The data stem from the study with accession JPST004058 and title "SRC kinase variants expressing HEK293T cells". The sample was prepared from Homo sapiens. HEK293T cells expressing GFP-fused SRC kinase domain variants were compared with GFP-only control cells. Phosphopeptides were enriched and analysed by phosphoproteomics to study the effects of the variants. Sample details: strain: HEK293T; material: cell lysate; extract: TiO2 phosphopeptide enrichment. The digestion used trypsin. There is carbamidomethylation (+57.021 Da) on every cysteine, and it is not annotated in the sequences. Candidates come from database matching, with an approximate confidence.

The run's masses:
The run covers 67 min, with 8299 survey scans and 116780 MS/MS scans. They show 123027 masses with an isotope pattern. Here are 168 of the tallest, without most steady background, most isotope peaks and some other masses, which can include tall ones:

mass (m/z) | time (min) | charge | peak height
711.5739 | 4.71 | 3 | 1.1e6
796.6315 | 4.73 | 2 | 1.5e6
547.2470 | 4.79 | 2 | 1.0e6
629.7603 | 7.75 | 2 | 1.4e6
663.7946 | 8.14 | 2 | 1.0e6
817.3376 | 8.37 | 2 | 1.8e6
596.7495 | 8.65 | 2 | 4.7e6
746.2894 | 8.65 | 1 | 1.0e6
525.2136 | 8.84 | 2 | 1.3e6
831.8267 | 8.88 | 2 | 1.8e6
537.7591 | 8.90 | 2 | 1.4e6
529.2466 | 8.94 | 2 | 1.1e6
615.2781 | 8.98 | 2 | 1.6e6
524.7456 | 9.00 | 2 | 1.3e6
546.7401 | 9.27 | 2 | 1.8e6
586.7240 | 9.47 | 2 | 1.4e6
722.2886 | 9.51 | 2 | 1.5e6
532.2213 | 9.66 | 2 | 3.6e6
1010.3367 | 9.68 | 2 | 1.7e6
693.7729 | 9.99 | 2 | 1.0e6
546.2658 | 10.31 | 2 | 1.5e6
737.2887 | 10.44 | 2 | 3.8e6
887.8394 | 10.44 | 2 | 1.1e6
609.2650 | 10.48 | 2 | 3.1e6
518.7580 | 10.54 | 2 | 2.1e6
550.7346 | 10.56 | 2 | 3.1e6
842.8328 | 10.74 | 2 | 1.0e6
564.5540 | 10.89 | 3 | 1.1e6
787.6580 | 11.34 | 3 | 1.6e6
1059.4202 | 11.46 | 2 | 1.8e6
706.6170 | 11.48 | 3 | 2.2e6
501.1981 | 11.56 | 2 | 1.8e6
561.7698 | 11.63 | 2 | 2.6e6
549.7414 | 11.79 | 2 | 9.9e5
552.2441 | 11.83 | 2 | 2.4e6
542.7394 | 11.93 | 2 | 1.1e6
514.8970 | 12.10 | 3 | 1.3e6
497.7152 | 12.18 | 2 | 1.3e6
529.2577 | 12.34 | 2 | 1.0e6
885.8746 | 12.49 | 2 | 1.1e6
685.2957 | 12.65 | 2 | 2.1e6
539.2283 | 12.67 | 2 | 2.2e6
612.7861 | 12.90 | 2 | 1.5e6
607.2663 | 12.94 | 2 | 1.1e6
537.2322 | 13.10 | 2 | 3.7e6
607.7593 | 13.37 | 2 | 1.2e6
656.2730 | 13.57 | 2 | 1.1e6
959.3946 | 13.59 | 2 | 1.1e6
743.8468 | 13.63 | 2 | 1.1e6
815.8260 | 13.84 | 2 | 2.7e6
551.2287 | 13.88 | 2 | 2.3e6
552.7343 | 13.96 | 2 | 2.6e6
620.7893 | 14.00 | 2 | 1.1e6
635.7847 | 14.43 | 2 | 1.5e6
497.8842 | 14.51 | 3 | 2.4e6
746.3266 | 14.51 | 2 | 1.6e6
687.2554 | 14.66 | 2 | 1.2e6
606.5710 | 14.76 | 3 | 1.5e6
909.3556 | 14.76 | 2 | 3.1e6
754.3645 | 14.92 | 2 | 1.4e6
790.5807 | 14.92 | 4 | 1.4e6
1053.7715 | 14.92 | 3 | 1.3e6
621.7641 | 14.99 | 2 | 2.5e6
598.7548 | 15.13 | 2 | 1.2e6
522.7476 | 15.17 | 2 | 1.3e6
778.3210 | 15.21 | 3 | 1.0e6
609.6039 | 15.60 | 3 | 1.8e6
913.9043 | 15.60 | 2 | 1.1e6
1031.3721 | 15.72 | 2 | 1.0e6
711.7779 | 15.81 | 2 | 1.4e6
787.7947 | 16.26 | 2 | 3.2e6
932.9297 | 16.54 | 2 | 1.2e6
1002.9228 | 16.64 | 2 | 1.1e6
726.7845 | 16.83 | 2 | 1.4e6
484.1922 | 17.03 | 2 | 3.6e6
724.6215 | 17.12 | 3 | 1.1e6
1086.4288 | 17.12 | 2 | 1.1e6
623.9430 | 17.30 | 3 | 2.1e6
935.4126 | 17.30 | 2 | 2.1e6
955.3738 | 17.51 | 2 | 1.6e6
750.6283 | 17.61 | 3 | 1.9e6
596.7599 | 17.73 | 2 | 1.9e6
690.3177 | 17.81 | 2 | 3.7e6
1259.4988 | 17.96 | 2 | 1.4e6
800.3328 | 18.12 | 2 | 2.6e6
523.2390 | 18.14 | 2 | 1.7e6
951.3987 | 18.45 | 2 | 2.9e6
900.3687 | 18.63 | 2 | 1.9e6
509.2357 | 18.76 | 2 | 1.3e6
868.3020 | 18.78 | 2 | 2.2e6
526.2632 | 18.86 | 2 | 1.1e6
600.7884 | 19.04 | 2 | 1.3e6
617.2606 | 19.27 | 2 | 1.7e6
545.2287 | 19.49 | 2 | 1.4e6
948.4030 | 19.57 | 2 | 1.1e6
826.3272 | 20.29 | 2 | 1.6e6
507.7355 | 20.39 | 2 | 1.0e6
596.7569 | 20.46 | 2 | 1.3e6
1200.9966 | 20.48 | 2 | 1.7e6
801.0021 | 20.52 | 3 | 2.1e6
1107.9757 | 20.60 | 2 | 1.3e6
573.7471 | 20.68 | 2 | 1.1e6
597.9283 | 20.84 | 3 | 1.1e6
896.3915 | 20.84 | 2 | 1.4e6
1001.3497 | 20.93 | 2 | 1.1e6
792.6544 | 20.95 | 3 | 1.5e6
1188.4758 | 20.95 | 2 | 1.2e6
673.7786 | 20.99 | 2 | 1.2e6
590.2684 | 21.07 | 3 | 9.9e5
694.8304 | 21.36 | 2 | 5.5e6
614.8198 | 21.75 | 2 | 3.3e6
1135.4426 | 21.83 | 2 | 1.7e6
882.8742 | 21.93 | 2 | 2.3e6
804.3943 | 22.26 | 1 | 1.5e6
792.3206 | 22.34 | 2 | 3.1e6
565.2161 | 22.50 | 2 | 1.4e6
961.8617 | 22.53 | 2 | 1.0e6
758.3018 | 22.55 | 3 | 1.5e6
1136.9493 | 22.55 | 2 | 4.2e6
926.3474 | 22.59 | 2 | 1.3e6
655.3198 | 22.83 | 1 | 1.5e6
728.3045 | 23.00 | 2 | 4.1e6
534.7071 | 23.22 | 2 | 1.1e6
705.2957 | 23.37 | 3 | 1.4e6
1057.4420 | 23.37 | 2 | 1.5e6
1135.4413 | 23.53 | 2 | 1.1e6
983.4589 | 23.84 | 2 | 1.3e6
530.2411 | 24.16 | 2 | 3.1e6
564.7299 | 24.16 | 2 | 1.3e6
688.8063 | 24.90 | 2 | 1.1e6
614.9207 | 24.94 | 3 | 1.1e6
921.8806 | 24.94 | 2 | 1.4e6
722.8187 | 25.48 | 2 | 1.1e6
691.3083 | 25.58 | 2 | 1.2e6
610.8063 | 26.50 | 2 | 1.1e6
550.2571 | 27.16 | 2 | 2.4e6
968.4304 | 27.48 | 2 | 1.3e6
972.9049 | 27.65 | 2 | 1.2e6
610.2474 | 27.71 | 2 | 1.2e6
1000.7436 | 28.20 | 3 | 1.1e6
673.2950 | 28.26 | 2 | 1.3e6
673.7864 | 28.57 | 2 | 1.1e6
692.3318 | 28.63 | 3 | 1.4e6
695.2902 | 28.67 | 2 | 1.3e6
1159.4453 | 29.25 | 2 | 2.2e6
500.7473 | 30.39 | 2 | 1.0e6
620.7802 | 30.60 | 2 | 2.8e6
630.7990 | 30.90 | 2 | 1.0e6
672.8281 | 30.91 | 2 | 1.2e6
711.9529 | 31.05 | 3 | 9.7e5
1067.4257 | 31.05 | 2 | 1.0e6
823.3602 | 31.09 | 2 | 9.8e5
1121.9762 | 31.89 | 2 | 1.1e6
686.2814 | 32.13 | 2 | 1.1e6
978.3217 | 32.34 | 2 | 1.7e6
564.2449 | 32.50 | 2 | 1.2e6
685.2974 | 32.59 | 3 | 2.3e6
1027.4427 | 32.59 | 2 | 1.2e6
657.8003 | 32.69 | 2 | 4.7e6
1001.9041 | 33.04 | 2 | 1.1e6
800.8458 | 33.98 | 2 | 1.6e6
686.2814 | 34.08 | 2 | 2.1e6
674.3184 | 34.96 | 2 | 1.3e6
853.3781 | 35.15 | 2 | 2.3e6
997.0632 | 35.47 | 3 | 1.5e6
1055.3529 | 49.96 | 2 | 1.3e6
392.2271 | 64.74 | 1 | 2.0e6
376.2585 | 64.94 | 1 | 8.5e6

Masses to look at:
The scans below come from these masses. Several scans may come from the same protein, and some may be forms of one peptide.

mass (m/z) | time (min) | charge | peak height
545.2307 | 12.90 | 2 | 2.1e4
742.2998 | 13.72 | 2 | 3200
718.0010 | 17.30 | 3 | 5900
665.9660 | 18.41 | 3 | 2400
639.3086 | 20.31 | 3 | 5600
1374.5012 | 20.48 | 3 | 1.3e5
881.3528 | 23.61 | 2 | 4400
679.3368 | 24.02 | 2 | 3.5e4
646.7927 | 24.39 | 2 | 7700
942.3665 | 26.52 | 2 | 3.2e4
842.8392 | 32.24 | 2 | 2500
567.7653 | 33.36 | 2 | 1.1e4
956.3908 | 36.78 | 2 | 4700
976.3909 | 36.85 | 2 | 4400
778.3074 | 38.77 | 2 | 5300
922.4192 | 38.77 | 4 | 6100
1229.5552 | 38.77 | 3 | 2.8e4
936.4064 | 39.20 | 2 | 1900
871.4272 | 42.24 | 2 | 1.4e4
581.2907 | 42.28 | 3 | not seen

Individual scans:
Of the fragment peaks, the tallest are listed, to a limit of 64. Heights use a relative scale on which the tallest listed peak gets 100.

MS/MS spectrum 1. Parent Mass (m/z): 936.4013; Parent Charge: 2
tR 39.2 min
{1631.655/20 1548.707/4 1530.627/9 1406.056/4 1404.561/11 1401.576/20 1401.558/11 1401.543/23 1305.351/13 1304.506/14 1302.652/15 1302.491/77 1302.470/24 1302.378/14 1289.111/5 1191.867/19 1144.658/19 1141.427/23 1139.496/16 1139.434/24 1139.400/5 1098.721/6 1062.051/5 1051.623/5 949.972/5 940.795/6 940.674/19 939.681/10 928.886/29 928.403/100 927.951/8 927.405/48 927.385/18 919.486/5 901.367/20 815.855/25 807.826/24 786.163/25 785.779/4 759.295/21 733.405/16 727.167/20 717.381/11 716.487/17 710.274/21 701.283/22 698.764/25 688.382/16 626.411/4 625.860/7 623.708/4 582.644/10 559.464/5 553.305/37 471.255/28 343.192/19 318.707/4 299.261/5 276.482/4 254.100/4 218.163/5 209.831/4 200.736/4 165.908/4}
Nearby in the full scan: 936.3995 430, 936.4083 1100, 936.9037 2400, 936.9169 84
Plausible peptides:
1. QITQVYGFY[Phospho]DECLR (probable)
From: Serine/threonine-protein phosphatase 2A catalytic subunit alpha isoform (PPP2CA, P67775) (or a close relative)
Assignments: {"b3+": 343.192, "b4+": 471.255, "b5-NH3+": 553.305, "y10++": 701.283, "parent-H2O++": 927.405, "y8+": 1139.434, "y9+": 1302.491, "y10+": 1401.558}

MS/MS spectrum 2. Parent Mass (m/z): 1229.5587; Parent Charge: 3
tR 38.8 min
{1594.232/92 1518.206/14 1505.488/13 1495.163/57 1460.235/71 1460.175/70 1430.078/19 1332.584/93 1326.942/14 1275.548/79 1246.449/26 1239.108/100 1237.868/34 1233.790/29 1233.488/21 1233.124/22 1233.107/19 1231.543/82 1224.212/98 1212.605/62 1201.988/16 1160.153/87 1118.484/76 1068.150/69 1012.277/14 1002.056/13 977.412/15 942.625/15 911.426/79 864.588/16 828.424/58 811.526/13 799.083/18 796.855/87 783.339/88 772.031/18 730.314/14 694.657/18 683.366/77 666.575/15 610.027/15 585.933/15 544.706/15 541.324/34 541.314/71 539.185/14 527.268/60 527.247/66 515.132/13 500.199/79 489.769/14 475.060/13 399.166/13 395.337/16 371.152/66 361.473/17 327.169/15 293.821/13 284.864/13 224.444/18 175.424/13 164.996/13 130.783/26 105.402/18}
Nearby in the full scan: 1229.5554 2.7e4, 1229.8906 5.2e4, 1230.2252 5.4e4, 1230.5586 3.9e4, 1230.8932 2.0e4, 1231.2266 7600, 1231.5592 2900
Plausible peptides:
1. [Acetyl]-AEQEPTAEQLAQIAAENEEDEHSVNY[Phospho]KPPAQK (uncertain)
From: Rho GDP-dissociation inhibitor 1 (ARHGDIA, P52565), if the peptide is right
Assignments: {"b3+": 371.152, "b4+": 500.199, "y13++": 796.855, "y7+": 911.426, "y19++": 1118.484, "y26++": 1495.163, "y28++": 1594.232}

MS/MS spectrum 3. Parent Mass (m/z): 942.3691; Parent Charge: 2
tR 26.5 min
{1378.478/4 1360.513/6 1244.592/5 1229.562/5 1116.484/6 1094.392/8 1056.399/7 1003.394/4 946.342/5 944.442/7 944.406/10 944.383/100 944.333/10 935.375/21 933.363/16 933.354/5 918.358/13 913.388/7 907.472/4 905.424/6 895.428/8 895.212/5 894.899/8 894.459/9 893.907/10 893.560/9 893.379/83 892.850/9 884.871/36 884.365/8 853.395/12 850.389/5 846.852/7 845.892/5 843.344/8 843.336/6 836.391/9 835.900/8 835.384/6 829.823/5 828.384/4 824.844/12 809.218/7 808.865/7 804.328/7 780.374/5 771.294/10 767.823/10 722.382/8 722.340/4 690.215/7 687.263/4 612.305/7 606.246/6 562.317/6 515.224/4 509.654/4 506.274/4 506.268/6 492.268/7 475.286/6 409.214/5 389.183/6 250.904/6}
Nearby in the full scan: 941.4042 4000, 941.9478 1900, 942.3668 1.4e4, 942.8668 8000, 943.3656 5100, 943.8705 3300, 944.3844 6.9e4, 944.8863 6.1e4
Plausible peptides:
1. T[Phospho]HSTSSSLGSGES[Phospho]PFSR (uncertain)
2. T[Phospho]HSTSSSLGS[Phospho]GESPFSR (outside chance)
From: Protein NDRG3 (NDRG3, Q9UGV2), if the peptide is right
Assignments for the leading candidate: {"y3+": 409.214, "y4+": 506.274, "b12++": 606.246, "y16-NH3++": 843.344, "parent-H3PO4++": 893.379, "y9-H3PO4+": 905.424, "parent-H2O++": 933.363, "y9+": 1003.394, "y10+": 1116.484, "b13+": 1378.478}

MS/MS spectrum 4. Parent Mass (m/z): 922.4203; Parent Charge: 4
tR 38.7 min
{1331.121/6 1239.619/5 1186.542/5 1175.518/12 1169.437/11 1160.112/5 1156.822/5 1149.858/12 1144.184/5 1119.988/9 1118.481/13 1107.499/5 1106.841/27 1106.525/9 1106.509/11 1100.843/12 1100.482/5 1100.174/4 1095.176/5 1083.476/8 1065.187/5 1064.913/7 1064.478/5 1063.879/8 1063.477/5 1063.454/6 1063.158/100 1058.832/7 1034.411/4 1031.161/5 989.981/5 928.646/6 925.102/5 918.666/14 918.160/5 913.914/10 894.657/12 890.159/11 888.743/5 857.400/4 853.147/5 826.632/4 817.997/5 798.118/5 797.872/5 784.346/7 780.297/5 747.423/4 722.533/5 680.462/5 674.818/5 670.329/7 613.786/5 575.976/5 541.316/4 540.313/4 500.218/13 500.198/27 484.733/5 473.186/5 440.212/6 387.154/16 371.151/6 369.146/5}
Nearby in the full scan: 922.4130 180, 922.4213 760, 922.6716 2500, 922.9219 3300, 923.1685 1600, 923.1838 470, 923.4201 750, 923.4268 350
Plausible peptides:
1. [Acetyl]-AEQEPTAEQLAQIAAENEEDEHSVNY[Phospho]KPPAQK (uncertain)
From: Rho GDP-dissociation inhibitor 1 (ARHGDIA, P52565), if the peptide is right
Assignments: {"int EQE": 387.154, "b4+": 500.198, "y5+": 540.313, "y11++": 674.818, "parent-NH3++++": 918.160, "y28+++": 1063.158, "y19++": 1118.481, "y23++": 1331.121}

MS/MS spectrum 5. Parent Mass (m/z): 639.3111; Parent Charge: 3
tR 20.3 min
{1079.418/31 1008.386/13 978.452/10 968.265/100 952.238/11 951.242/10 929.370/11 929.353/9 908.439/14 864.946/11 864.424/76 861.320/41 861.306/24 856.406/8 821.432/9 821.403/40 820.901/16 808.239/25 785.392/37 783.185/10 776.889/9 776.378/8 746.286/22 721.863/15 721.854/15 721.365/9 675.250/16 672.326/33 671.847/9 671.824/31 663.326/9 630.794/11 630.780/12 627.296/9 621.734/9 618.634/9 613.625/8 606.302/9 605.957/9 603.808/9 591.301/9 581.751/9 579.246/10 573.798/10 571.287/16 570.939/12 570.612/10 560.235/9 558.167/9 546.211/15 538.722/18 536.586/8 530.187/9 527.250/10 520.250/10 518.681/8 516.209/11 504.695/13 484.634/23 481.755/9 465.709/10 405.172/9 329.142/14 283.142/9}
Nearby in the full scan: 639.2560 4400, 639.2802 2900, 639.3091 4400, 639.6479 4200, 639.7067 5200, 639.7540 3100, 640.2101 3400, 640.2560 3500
Plausible peptides:
1. TSSAQVEGGVHSLHSYEK (probable)
From: Inosine-5'-monophosphate dehydrogenase 2 (IMPDH2, P12268)
Assignments: {"b4-H2O+": 329.142, "b11++": 527.250, "y12++": 671.824, "y12++ iso1": 672.326, "y13++": 721.365, "y13++ iso1": 721.863, "y14-H2O++": 776.378, "y14++": 785.392, "b16++": 820.901, "y16++": 864.424}

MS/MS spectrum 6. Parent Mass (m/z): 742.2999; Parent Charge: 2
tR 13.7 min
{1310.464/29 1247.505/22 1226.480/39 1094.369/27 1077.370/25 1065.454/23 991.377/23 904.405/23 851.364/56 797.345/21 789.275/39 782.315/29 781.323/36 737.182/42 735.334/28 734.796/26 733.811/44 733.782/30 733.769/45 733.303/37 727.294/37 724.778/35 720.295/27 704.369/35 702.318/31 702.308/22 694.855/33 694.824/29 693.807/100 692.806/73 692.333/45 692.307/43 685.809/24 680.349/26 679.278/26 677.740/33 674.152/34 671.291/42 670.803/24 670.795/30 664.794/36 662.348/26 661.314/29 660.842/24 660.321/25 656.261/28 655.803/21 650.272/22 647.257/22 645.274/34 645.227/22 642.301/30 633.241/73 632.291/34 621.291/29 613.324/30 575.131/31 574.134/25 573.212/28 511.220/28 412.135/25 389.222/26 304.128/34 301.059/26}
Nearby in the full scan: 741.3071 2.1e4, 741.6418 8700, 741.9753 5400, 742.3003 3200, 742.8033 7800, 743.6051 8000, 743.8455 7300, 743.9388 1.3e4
Plausible peptides:
1. SSFREEDNTY[Phospho]R (uncertain)
From: AP-1 complex subunit gamma-1 (AP1G1, O43747), if the peptide is right
Assignments: {"b3-H2O+": 304.128, "y8-NH3++": 573.212, "y4+": 633.241, "parent-H2O++": 733.303, "parent-NH3++": 733.782, "parent-H2O++ iso1": 733.811, "b7+": 851.364}

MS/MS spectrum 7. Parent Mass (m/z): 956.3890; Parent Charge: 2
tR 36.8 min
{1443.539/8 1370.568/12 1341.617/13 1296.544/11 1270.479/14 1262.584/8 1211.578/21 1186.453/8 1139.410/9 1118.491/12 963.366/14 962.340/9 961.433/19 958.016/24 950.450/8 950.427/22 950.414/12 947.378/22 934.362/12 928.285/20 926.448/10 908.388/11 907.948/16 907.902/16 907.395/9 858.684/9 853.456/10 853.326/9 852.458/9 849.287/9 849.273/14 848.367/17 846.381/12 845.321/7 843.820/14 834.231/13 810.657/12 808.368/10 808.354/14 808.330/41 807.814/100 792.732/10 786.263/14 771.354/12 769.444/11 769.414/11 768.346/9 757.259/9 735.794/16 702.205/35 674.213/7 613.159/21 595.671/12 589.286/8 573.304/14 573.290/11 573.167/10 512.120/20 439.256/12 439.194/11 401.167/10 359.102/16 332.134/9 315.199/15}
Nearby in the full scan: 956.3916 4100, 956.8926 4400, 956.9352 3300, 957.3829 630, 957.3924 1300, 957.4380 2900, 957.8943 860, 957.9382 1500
Plausible peptides:
1. AEEY[Phospho]EFLT[Phospho]PVEEAPK (secure)
From: Rho GDP-dissociation inhibitor 1 (ARHGDIA, P52565)
Assignments: {"b4+": 573.167, "y5+": 573.290, "a5+": 674.213, "b5+": 702.205, "y7+": 769.414, "b6+": 849.273, "y8-H3PO4+": 852.458, "parent-H3PO4++": 907.395, "parent-H3PO4++ iso1": 907.902, "parent-H2O++": 947.378, "y8+": 950.427, "b11-H3PO4+": 1370.568}

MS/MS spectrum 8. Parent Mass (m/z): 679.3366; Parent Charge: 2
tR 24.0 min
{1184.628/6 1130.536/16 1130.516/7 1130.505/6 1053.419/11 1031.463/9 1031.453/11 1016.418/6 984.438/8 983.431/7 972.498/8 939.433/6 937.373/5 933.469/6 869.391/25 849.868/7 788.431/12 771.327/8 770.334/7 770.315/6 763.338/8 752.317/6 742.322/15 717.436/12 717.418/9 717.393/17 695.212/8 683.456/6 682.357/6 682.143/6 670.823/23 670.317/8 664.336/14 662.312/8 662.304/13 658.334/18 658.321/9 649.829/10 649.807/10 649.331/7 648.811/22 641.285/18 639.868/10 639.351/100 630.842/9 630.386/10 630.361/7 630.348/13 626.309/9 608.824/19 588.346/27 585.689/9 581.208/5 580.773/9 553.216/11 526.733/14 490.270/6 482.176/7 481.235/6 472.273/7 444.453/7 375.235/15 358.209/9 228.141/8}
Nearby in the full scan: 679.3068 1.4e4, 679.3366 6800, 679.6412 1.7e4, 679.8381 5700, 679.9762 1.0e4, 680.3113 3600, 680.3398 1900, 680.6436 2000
Plausible peptides:
1. ARVY[Phospho]AEVNSLR (secure)
From: Casein kinase II subunit alpha' (CSNK2A2, P19784)
Assignments: {"y3-NH3+": 358.209, "y3+": 375.235, "b9-H2O++": 526.733, "b4-NH3+": 553.216, "y5+": 588.346, "parent-H3PO4++": 630.348, "b5+": 641.285, "parent-H2O++": 670.317, "parent-NH3++": 670.823, "y6+": 717.393, "b6-H2O+": 752.317, "b6+": 770.315, "y7+": 788.431, "b7+": 869.391, "b8+": 983.431, "b8+ iso1": 984.438, "y8+": 1031.453, "b9-NH3+": 1053.419, "y9+": 1130.516}

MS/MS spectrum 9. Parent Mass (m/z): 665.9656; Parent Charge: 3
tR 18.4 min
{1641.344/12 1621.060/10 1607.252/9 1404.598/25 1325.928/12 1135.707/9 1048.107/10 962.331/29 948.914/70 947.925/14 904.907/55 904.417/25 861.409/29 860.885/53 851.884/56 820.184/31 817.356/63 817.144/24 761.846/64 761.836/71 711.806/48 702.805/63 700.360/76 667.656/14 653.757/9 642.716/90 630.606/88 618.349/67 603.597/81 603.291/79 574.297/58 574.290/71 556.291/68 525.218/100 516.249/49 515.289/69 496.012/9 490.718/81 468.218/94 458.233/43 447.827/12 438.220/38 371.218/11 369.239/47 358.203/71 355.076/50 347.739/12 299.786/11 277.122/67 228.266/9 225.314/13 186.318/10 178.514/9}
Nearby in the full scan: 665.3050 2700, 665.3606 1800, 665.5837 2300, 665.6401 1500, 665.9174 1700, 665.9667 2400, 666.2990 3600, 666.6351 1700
Against scan 5, this peptide measures about 79.96 Da heavier. Shifted by that mass, divided by the ion's charge: that scan's b16++ to 860.885, y12++ to 711.806, y16++ to 904.417.
Plausible peptides:
1. TSSAQVEGGVHSLHSY[Phospho]EK (probable)
From: Inosine-5'-monophosphate dehydrogenase 2 (IMPDH2, P12268)
Assignments: {"b6+": 574.290, "y12-H2O++": 702.805, "y12++": 711.806, "b9+": 817.356, "y15-H2O++": 851.884, "b16++": 860.885, "y16++": 904.417, "y17++": 947.925, "y12-H2O+": 1404.598}

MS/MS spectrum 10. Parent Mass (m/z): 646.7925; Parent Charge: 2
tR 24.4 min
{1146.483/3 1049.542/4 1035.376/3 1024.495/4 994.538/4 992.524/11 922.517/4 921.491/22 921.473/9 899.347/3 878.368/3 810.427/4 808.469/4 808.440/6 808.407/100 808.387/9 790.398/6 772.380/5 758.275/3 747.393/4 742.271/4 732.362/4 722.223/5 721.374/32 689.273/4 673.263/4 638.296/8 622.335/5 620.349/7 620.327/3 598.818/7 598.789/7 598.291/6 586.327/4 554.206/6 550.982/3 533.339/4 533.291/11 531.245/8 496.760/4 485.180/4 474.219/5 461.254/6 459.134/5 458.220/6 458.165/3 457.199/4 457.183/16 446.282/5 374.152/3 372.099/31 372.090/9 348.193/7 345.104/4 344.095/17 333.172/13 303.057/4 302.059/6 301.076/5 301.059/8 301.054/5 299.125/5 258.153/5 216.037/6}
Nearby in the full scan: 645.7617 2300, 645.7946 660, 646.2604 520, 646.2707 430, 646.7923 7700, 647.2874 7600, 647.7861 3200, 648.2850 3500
Plausible peptides:
1. Y[Phospho]GAISTSSLGEK (secure)
From: Protein bicaudal C homolog 1 (BICC1, Q9H694)
Assignments: {"b2+": 301.059, "y3+": 333.172, "a3+": 344.095, "b3+": 372.099, "a4+": 457.183, "y9++": 461.254, "b4+": 485.180, "y10++": 496.760, "y5+": 533.291, "b5-H2O+": 554.206, "y6+": 620.327, "b6+": 673.263, "y7+": 721.374, "b7-H2O+": 742.271, "y8-H2O+": 790.398, "y8+": 808.407, "y9+": 921.491, "y10+": 992.524, "y11+": 1049.542, "b11+": 1146.483}

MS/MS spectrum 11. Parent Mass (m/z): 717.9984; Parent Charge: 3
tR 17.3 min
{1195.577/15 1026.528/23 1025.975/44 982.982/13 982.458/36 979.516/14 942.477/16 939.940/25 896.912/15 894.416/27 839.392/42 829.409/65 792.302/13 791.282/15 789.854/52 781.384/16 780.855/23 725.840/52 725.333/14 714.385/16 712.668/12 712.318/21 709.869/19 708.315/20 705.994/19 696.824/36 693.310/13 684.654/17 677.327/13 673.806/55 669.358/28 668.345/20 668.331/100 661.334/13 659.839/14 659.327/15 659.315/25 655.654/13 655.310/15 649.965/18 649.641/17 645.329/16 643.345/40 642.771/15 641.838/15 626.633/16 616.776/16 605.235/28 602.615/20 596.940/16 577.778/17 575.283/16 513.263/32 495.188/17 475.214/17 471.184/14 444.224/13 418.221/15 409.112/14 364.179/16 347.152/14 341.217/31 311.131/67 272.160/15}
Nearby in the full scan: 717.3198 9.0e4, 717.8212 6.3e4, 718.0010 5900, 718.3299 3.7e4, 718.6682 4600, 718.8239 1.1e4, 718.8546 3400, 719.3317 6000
Compared with scan 9, the neutral mass is about 156.10 Da heavier. Moved by the same mass, divided by the ion's charge: that scan's y12++ to 789.854 (y13++ here), y16++ to 982.458 (y17++ here), y17++ to 1025.975 (y18++ here).
Plausible peptides:
1. TSSAQVEGGVHSLHSY[Phospho]EKR (probable)
From: Inosine-5'-monophosphate dehydrogenase 2 (IMPDH2, P12268)
Assignments: {"b4+": 347.152, "b5+": 475.214, "y17+++": 655.310, "y10-H2O++": 659.315, "y11++": 696.824, "parent-NH3+++": 712.318, "y12++": 725.333, "y13-H2O++": 780.855, "y13++": 789.854, "y14++": 839.392, "y15-H2O++": 894.416, "y17++": 982.458, "y18++": 1025.975}

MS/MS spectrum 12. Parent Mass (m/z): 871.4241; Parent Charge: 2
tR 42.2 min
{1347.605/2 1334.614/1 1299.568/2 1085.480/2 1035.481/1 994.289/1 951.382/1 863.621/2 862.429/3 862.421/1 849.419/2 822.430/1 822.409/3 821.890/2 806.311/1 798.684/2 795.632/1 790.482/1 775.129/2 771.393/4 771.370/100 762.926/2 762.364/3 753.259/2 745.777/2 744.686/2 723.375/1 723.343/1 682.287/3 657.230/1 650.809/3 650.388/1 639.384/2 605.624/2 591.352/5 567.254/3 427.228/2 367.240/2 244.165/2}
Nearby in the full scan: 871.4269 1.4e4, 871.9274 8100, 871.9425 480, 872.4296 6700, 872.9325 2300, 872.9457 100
Plausible peptides:
1. VTPPEGY[Phospho]EVVTVFPK (probable)
From: PDZ and LIM domain protein 1 (PDLIM1, O00151)
Assignments: {"y2+": 244.165, "y5+": 591.352, "y13-H2O++": 762.364, "y13++": 771.370, "b7-H2O+": 806.311, "y14++": 821.890, "parent-H3PO4++": 822.430, "parent-H2O++": 862.421, "y11+": 1347.605}

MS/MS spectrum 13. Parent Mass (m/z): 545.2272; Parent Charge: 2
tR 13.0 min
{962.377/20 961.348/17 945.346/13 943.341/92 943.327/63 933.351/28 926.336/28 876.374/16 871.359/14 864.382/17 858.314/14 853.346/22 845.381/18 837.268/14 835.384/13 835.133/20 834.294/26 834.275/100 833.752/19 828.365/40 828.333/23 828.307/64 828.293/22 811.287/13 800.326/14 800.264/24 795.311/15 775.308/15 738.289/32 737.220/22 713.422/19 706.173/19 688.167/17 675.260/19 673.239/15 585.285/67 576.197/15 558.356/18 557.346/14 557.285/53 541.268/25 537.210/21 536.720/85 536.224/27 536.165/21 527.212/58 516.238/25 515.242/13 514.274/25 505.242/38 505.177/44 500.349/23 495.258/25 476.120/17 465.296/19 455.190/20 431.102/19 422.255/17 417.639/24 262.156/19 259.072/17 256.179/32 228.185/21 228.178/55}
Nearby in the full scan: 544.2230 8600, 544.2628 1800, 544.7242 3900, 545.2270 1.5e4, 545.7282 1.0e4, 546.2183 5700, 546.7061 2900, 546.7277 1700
Plausible peptides: unknown

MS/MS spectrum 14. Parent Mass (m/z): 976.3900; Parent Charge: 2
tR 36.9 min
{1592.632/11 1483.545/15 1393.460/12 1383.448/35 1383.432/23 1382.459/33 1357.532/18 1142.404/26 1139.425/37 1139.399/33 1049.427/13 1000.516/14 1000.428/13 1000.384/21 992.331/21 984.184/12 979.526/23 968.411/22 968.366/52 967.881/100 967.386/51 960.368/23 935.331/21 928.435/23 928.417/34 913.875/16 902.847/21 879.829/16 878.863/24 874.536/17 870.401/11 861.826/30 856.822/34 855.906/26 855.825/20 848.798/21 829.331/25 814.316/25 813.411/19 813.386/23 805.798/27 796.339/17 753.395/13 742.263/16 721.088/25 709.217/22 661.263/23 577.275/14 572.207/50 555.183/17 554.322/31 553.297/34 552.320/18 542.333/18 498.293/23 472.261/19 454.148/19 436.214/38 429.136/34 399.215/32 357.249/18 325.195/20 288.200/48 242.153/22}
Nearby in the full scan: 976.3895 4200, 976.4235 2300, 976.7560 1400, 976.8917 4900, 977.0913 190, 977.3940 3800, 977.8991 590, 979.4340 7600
Plausible peptides:
1. QITQVY[Phospho]GFY[Phospho]DECLR (probable)
From: Serine/threonine-protein phosphatase 2A catalytic subunit alpha isoform (PPP2CA, P67775) (or a close relative)
Assignments: {"b2+": 242.153, "y2+": 288.200, "b5-H2O+": 552.320, "b5-NH3+": 553.297, "y4+": 577.275, "b6-NH3+": 796.339, "y12++": 855.825, "y6+": 935.331, "parent-H2O++": 967.386, "parent-NH3++": 967.881, "b8-NH3+": 1000.428, "y8+": 1139.425, "y9+": 1382.459}

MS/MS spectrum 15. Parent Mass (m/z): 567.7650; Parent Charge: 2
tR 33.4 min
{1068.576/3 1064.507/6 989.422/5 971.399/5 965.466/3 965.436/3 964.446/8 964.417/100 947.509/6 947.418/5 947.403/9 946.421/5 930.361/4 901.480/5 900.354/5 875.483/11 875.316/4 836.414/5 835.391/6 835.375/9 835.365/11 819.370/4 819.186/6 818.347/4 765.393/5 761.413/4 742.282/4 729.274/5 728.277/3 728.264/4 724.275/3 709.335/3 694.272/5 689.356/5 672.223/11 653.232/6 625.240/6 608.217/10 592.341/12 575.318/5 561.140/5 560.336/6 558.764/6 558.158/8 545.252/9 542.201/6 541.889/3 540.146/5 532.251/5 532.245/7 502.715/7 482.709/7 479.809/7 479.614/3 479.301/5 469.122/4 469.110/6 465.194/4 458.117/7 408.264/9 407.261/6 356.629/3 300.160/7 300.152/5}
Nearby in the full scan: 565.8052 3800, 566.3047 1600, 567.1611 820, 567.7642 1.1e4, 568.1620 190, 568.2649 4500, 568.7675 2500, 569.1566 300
Plausible peptides:
1. AVEY[Phospho]NALFK (secure)
From: AP-1 complex subunit gamma-1 (AP1G1, O43747)
Assignments: {"b3+": 300.152, "y3+": 407.261, "y7++": 482.709, "y8++": 532.245, "int Y[Phospho]NAL": 542.201, "int EY[Phospho]NA": 558.158, "parent-H2O++": 558.764, "y5-NH3+": 575.318, "y5+": 592.341, "b6+": 728.264, "y6-NH3+": 818.347, "y6+": 835.375, "y7-H2O+": 946.421, "y7-NH3+": 947.403, "y7-H2O+ iso1": 947.418, "y7+": 964.417, "b8-NH3+": 971.399}

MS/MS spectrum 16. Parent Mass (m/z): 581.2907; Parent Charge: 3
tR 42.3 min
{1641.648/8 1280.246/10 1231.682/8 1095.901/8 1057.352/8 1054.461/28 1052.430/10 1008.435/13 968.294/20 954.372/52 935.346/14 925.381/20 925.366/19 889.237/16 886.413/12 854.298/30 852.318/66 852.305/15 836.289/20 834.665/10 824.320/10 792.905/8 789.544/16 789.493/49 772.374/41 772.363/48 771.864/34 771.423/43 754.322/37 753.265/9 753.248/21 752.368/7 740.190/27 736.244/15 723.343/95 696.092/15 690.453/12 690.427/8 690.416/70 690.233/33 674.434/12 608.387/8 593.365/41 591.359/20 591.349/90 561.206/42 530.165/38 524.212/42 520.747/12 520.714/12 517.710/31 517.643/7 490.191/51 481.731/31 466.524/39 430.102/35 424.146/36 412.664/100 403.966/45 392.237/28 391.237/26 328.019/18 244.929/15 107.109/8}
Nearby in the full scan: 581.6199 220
Plausible peptides:
1. VTPPEGY[Phospho]EVVTVFPK (probable)
From: PDZ and LIM domain protein 1 (PDLIM1, O00151)
Assignments: {"y3+": 391.237, "y5+": 591.349, "y6+": 690.416, "y7+": 789.493, "b7+": 824.320, "b8-H2O+": 935.346, "b9+": 1052.430}

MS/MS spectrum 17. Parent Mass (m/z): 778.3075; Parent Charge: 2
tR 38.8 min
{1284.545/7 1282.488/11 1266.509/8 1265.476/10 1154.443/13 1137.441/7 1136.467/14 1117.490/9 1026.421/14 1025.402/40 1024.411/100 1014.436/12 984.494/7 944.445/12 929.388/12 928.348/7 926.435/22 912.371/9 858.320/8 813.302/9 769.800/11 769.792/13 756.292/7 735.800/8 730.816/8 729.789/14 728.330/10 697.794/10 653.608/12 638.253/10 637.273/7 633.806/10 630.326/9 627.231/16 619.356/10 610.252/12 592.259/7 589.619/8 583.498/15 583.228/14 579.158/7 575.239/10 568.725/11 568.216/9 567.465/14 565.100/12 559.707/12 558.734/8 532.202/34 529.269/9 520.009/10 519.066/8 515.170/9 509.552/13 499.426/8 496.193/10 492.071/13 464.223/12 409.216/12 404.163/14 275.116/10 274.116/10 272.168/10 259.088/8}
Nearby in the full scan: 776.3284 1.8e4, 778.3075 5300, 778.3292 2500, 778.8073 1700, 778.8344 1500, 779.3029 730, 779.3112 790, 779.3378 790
Plausible peptides:
1. SWEEPNWMGS[Phospho]PR (secure)
From: Mitochondrial dynamics protein MIEF1 (MIEF1, Q9NQG6)
Assignments: {"y2+": 272.168, "b2+": 274.116, "y4+": 496.193, "b4+": 532.202, "y9-H2O++": 568.216, "y9-NH3++": 568.725, "y5+": 627.231, "parent-NH3++": 769.792, "y6+": 813.302, "y8-H3PO4+": 926.435, "b7+": 929.388, "y8+": 1024.411, "y10-NH3+": 1265.476, "y10+": 1282.488}

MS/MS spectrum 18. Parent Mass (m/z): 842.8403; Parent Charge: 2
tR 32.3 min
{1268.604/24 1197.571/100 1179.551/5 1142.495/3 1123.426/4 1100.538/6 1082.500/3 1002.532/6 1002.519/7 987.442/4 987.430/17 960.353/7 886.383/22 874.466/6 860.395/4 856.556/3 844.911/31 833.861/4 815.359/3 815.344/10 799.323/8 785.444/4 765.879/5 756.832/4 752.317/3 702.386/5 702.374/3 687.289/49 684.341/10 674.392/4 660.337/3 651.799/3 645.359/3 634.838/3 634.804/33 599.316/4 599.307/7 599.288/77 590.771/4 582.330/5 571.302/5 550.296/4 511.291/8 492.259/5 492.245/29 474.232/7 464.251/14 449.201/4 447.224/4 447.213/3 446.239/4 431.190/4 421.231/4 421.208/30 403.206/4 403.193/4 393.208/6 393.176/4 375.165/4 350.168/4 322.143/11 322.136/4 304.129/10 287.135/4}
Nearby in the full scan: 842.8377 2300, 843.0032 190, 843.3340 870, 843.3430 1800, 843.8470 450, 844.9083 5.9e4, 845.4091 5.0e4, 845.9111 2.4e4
Plausible peptides:
1. SQAFQYYYES[Phospho]YR (uncertain)
2. SQAFQYY[Phospho]YESYR (outside chance)
3. SQAFQYYY[Phospho]ESYR (outside chance)
4. SQAFQYYYESY[Phospho]R (outside chance)
From: Intraflagellar transport protein 88 homolog (IFT88, Q13099)
Assignments for the leading candidate: {"b3+": 287.135, "y11++": 799.323, "y6+": 960.353, "y7+": 1123.426}

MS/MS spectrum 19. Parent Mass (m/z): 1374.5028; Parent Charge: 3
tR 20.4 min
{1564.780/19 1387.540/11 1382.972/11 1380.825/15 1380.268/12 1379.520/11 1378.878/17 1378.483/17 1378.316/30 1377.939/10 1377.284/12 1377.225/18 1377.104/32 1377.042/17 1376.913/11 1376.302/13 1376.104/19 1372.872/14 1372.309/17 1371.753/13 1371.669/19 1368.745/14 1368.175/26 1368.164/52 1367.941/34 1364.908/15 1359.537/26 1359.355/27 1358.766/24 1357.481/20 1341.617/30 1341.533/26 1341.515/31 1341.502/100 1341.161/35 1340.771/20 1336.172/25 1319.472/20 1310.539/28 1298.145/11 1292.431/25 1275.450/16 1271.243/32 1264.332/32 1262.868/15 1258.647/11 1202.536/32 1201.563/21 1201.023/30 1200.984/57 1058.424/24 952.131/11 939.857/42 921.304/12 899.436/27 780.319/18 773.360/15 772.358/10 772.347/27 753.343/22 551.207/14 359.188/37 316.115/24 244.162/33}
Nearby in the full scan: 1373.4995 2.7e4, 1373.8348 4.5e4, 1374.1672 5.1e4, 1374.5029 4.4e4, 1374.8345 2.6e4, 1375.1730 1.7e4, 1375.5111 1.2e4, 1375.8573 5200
Plausible peptides: not identified

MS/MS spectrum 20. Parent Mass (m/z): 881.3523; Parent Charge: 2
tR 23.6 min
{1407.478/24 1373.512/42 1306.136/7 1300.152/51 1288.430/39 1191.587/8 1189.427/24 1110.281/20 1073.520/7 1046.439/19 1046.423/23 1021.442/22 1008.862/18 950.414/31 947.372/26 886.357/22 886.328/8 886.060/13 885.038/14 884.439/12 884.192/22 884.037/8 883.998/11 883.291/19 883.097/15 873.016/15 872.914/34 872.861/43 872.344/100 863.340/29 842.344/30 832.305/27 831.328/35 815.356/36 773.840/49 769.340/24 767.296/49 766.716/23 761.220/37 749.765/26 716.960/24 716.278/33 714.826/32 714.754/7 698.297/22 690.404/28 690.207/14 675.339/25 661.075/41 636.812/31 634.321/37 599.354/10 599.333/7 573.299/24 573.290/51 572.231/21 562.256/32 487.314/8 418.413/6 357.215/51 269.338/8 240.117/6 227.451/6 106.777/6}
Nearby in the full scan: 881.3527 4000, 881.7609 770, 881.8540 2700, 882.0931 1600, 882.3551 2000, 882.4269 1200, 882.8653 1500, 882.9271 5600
Plausible peptides:
1. IDKTDY[Phospho]MVGSY[Phospho]GPR (probable)
From: Rho GDP-dissociation inhibitor 1 (ARHGDIA, P52565)
Assignments: {"b3+": 357.215, "y4+": 572.231, "b5+": 573.290, "y6+": 716.278, "y12++": 767.296, "y7+": 815.356, "parent-H2O++": 872.344, "b7+": 947.372, "b8+": 1046.423, "y9+": 1189.427}

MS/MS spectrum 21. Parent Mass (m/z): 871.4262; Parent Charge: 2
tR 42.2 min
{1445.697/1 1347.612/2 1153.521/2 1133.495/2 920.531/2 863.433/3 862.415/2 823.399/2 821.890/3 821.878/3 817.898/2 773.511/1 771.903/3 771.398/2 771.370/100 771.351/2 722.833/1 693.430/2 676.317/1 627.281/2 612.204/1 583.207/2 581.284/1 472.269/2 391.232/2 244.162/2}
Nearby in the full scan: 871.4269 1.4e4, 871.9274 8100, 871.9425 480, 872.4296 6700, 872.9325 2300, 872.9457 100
The same precursor as scan 12 and at about the same time. Shared peaks include scan 12's y2+, y11+, y13++ and y14++.
Plausible peptides:
1. VTPPEGY[Phospho]EVVTVFPK (probable)
From: PDZ and LIM domain protein 1 (PDLIM1, O00151)
Assignments: {"y2+": 244.162, "y3+": 391.232, "b6+": 581.284, "y12++": 722.833, "y13++": 771.370, "y14++": 821.890, "parent-H2O++": 862.415, "b10-H2O+": 1133.495, "y11+": 1347.612}

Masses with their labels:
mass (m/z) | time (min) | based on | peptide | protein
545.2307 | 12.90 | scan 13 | not assigned | -
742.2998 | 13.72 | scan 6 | SSFREEDNTY[Phospho]R (uncertain) | AP1G1, if the peptide is right
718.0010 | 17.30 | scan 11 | TSSAQVEGGVHSLHSY[Phospho]EKR | IMPDH2
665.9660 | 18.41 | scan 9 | TSSAQVEGGVHSLHSY[Phospho]EK | IMPDH2
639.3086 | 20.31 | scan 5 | TSSAQVEGGVHSLHSYEK | IMPDH2
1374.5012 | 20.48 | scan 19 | not assigned | -
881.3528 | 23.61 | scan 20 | IDKTDY[Phospho]MVGSY[Phospho]GPR | ARHGDIA
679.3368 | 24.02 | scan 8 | ARVY[Phospho]AEVNSLR | CSNK2A2
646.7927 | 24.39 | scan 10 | Y[Phospho]GAISTSSLGEK | BICC1
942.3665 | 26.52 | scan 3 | T[Phospho]HSTSSSLGSGES[Phospho]PFSR (uncertain) | NDRG3, if the peptide is right
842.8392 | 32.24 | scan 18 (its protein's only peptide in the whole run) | SQAFQYYYES[Phospho]YR (site uncertain) | IFT88 (rests on one peptide)
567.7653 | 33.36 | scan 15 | AVEY[Phospho]NALFK | AP1G1
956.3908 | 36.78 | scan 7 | AEEY[Phospho]EFLT[Phospho]PVEEAPK | ARHGDIA
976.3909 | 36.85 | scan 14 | QITQVY[Phospho]GFY[Phospho]DECLR | PPP2CA (or a close relative)
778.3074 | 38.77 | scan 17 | SWEEPNWMGS[Phospho]PR | MIEF1
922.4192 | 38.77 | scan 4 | [Acetyl]-AEQEPTAEQLAQIAAENEEDEHSVNY[Phospho]KPPAQK (uncertain) | ARHGDIA, if the peptide is right
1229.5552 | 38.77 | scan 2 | [Acetyl]-AEQEPTAEQLAQIAAENEEDEHSVNY[Phospho]KPPAQK (uncertain) | ARHGDIA, if the peptide is right
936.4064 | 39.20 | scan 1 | QITQVYGFY[Phospho]DECLR | PPP2CA (or a close relative)
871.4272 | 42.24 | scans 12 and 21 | VTPPEGY[Phospho]EVVTVFPK | PDLIM1
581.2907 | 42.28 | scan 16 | VTPPEGY[Phospho]EVVTVFPK | PDLIM1

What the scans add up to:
- Scans 5, 9 and 11: 2 peptides of Inosine-5'-monophosphate dehydrogenase 2 (IMPDH2, P12268). These scans cover residues 494-512 of its 514 residues.
- Scans 7 and 20: 2 peptides of Rho GDP-dissociation inhibitor 1 (ARHGDIA, P52565). These scans cover residues 139-167 of its 204 residues. Scans 2 and 4 may belong here too.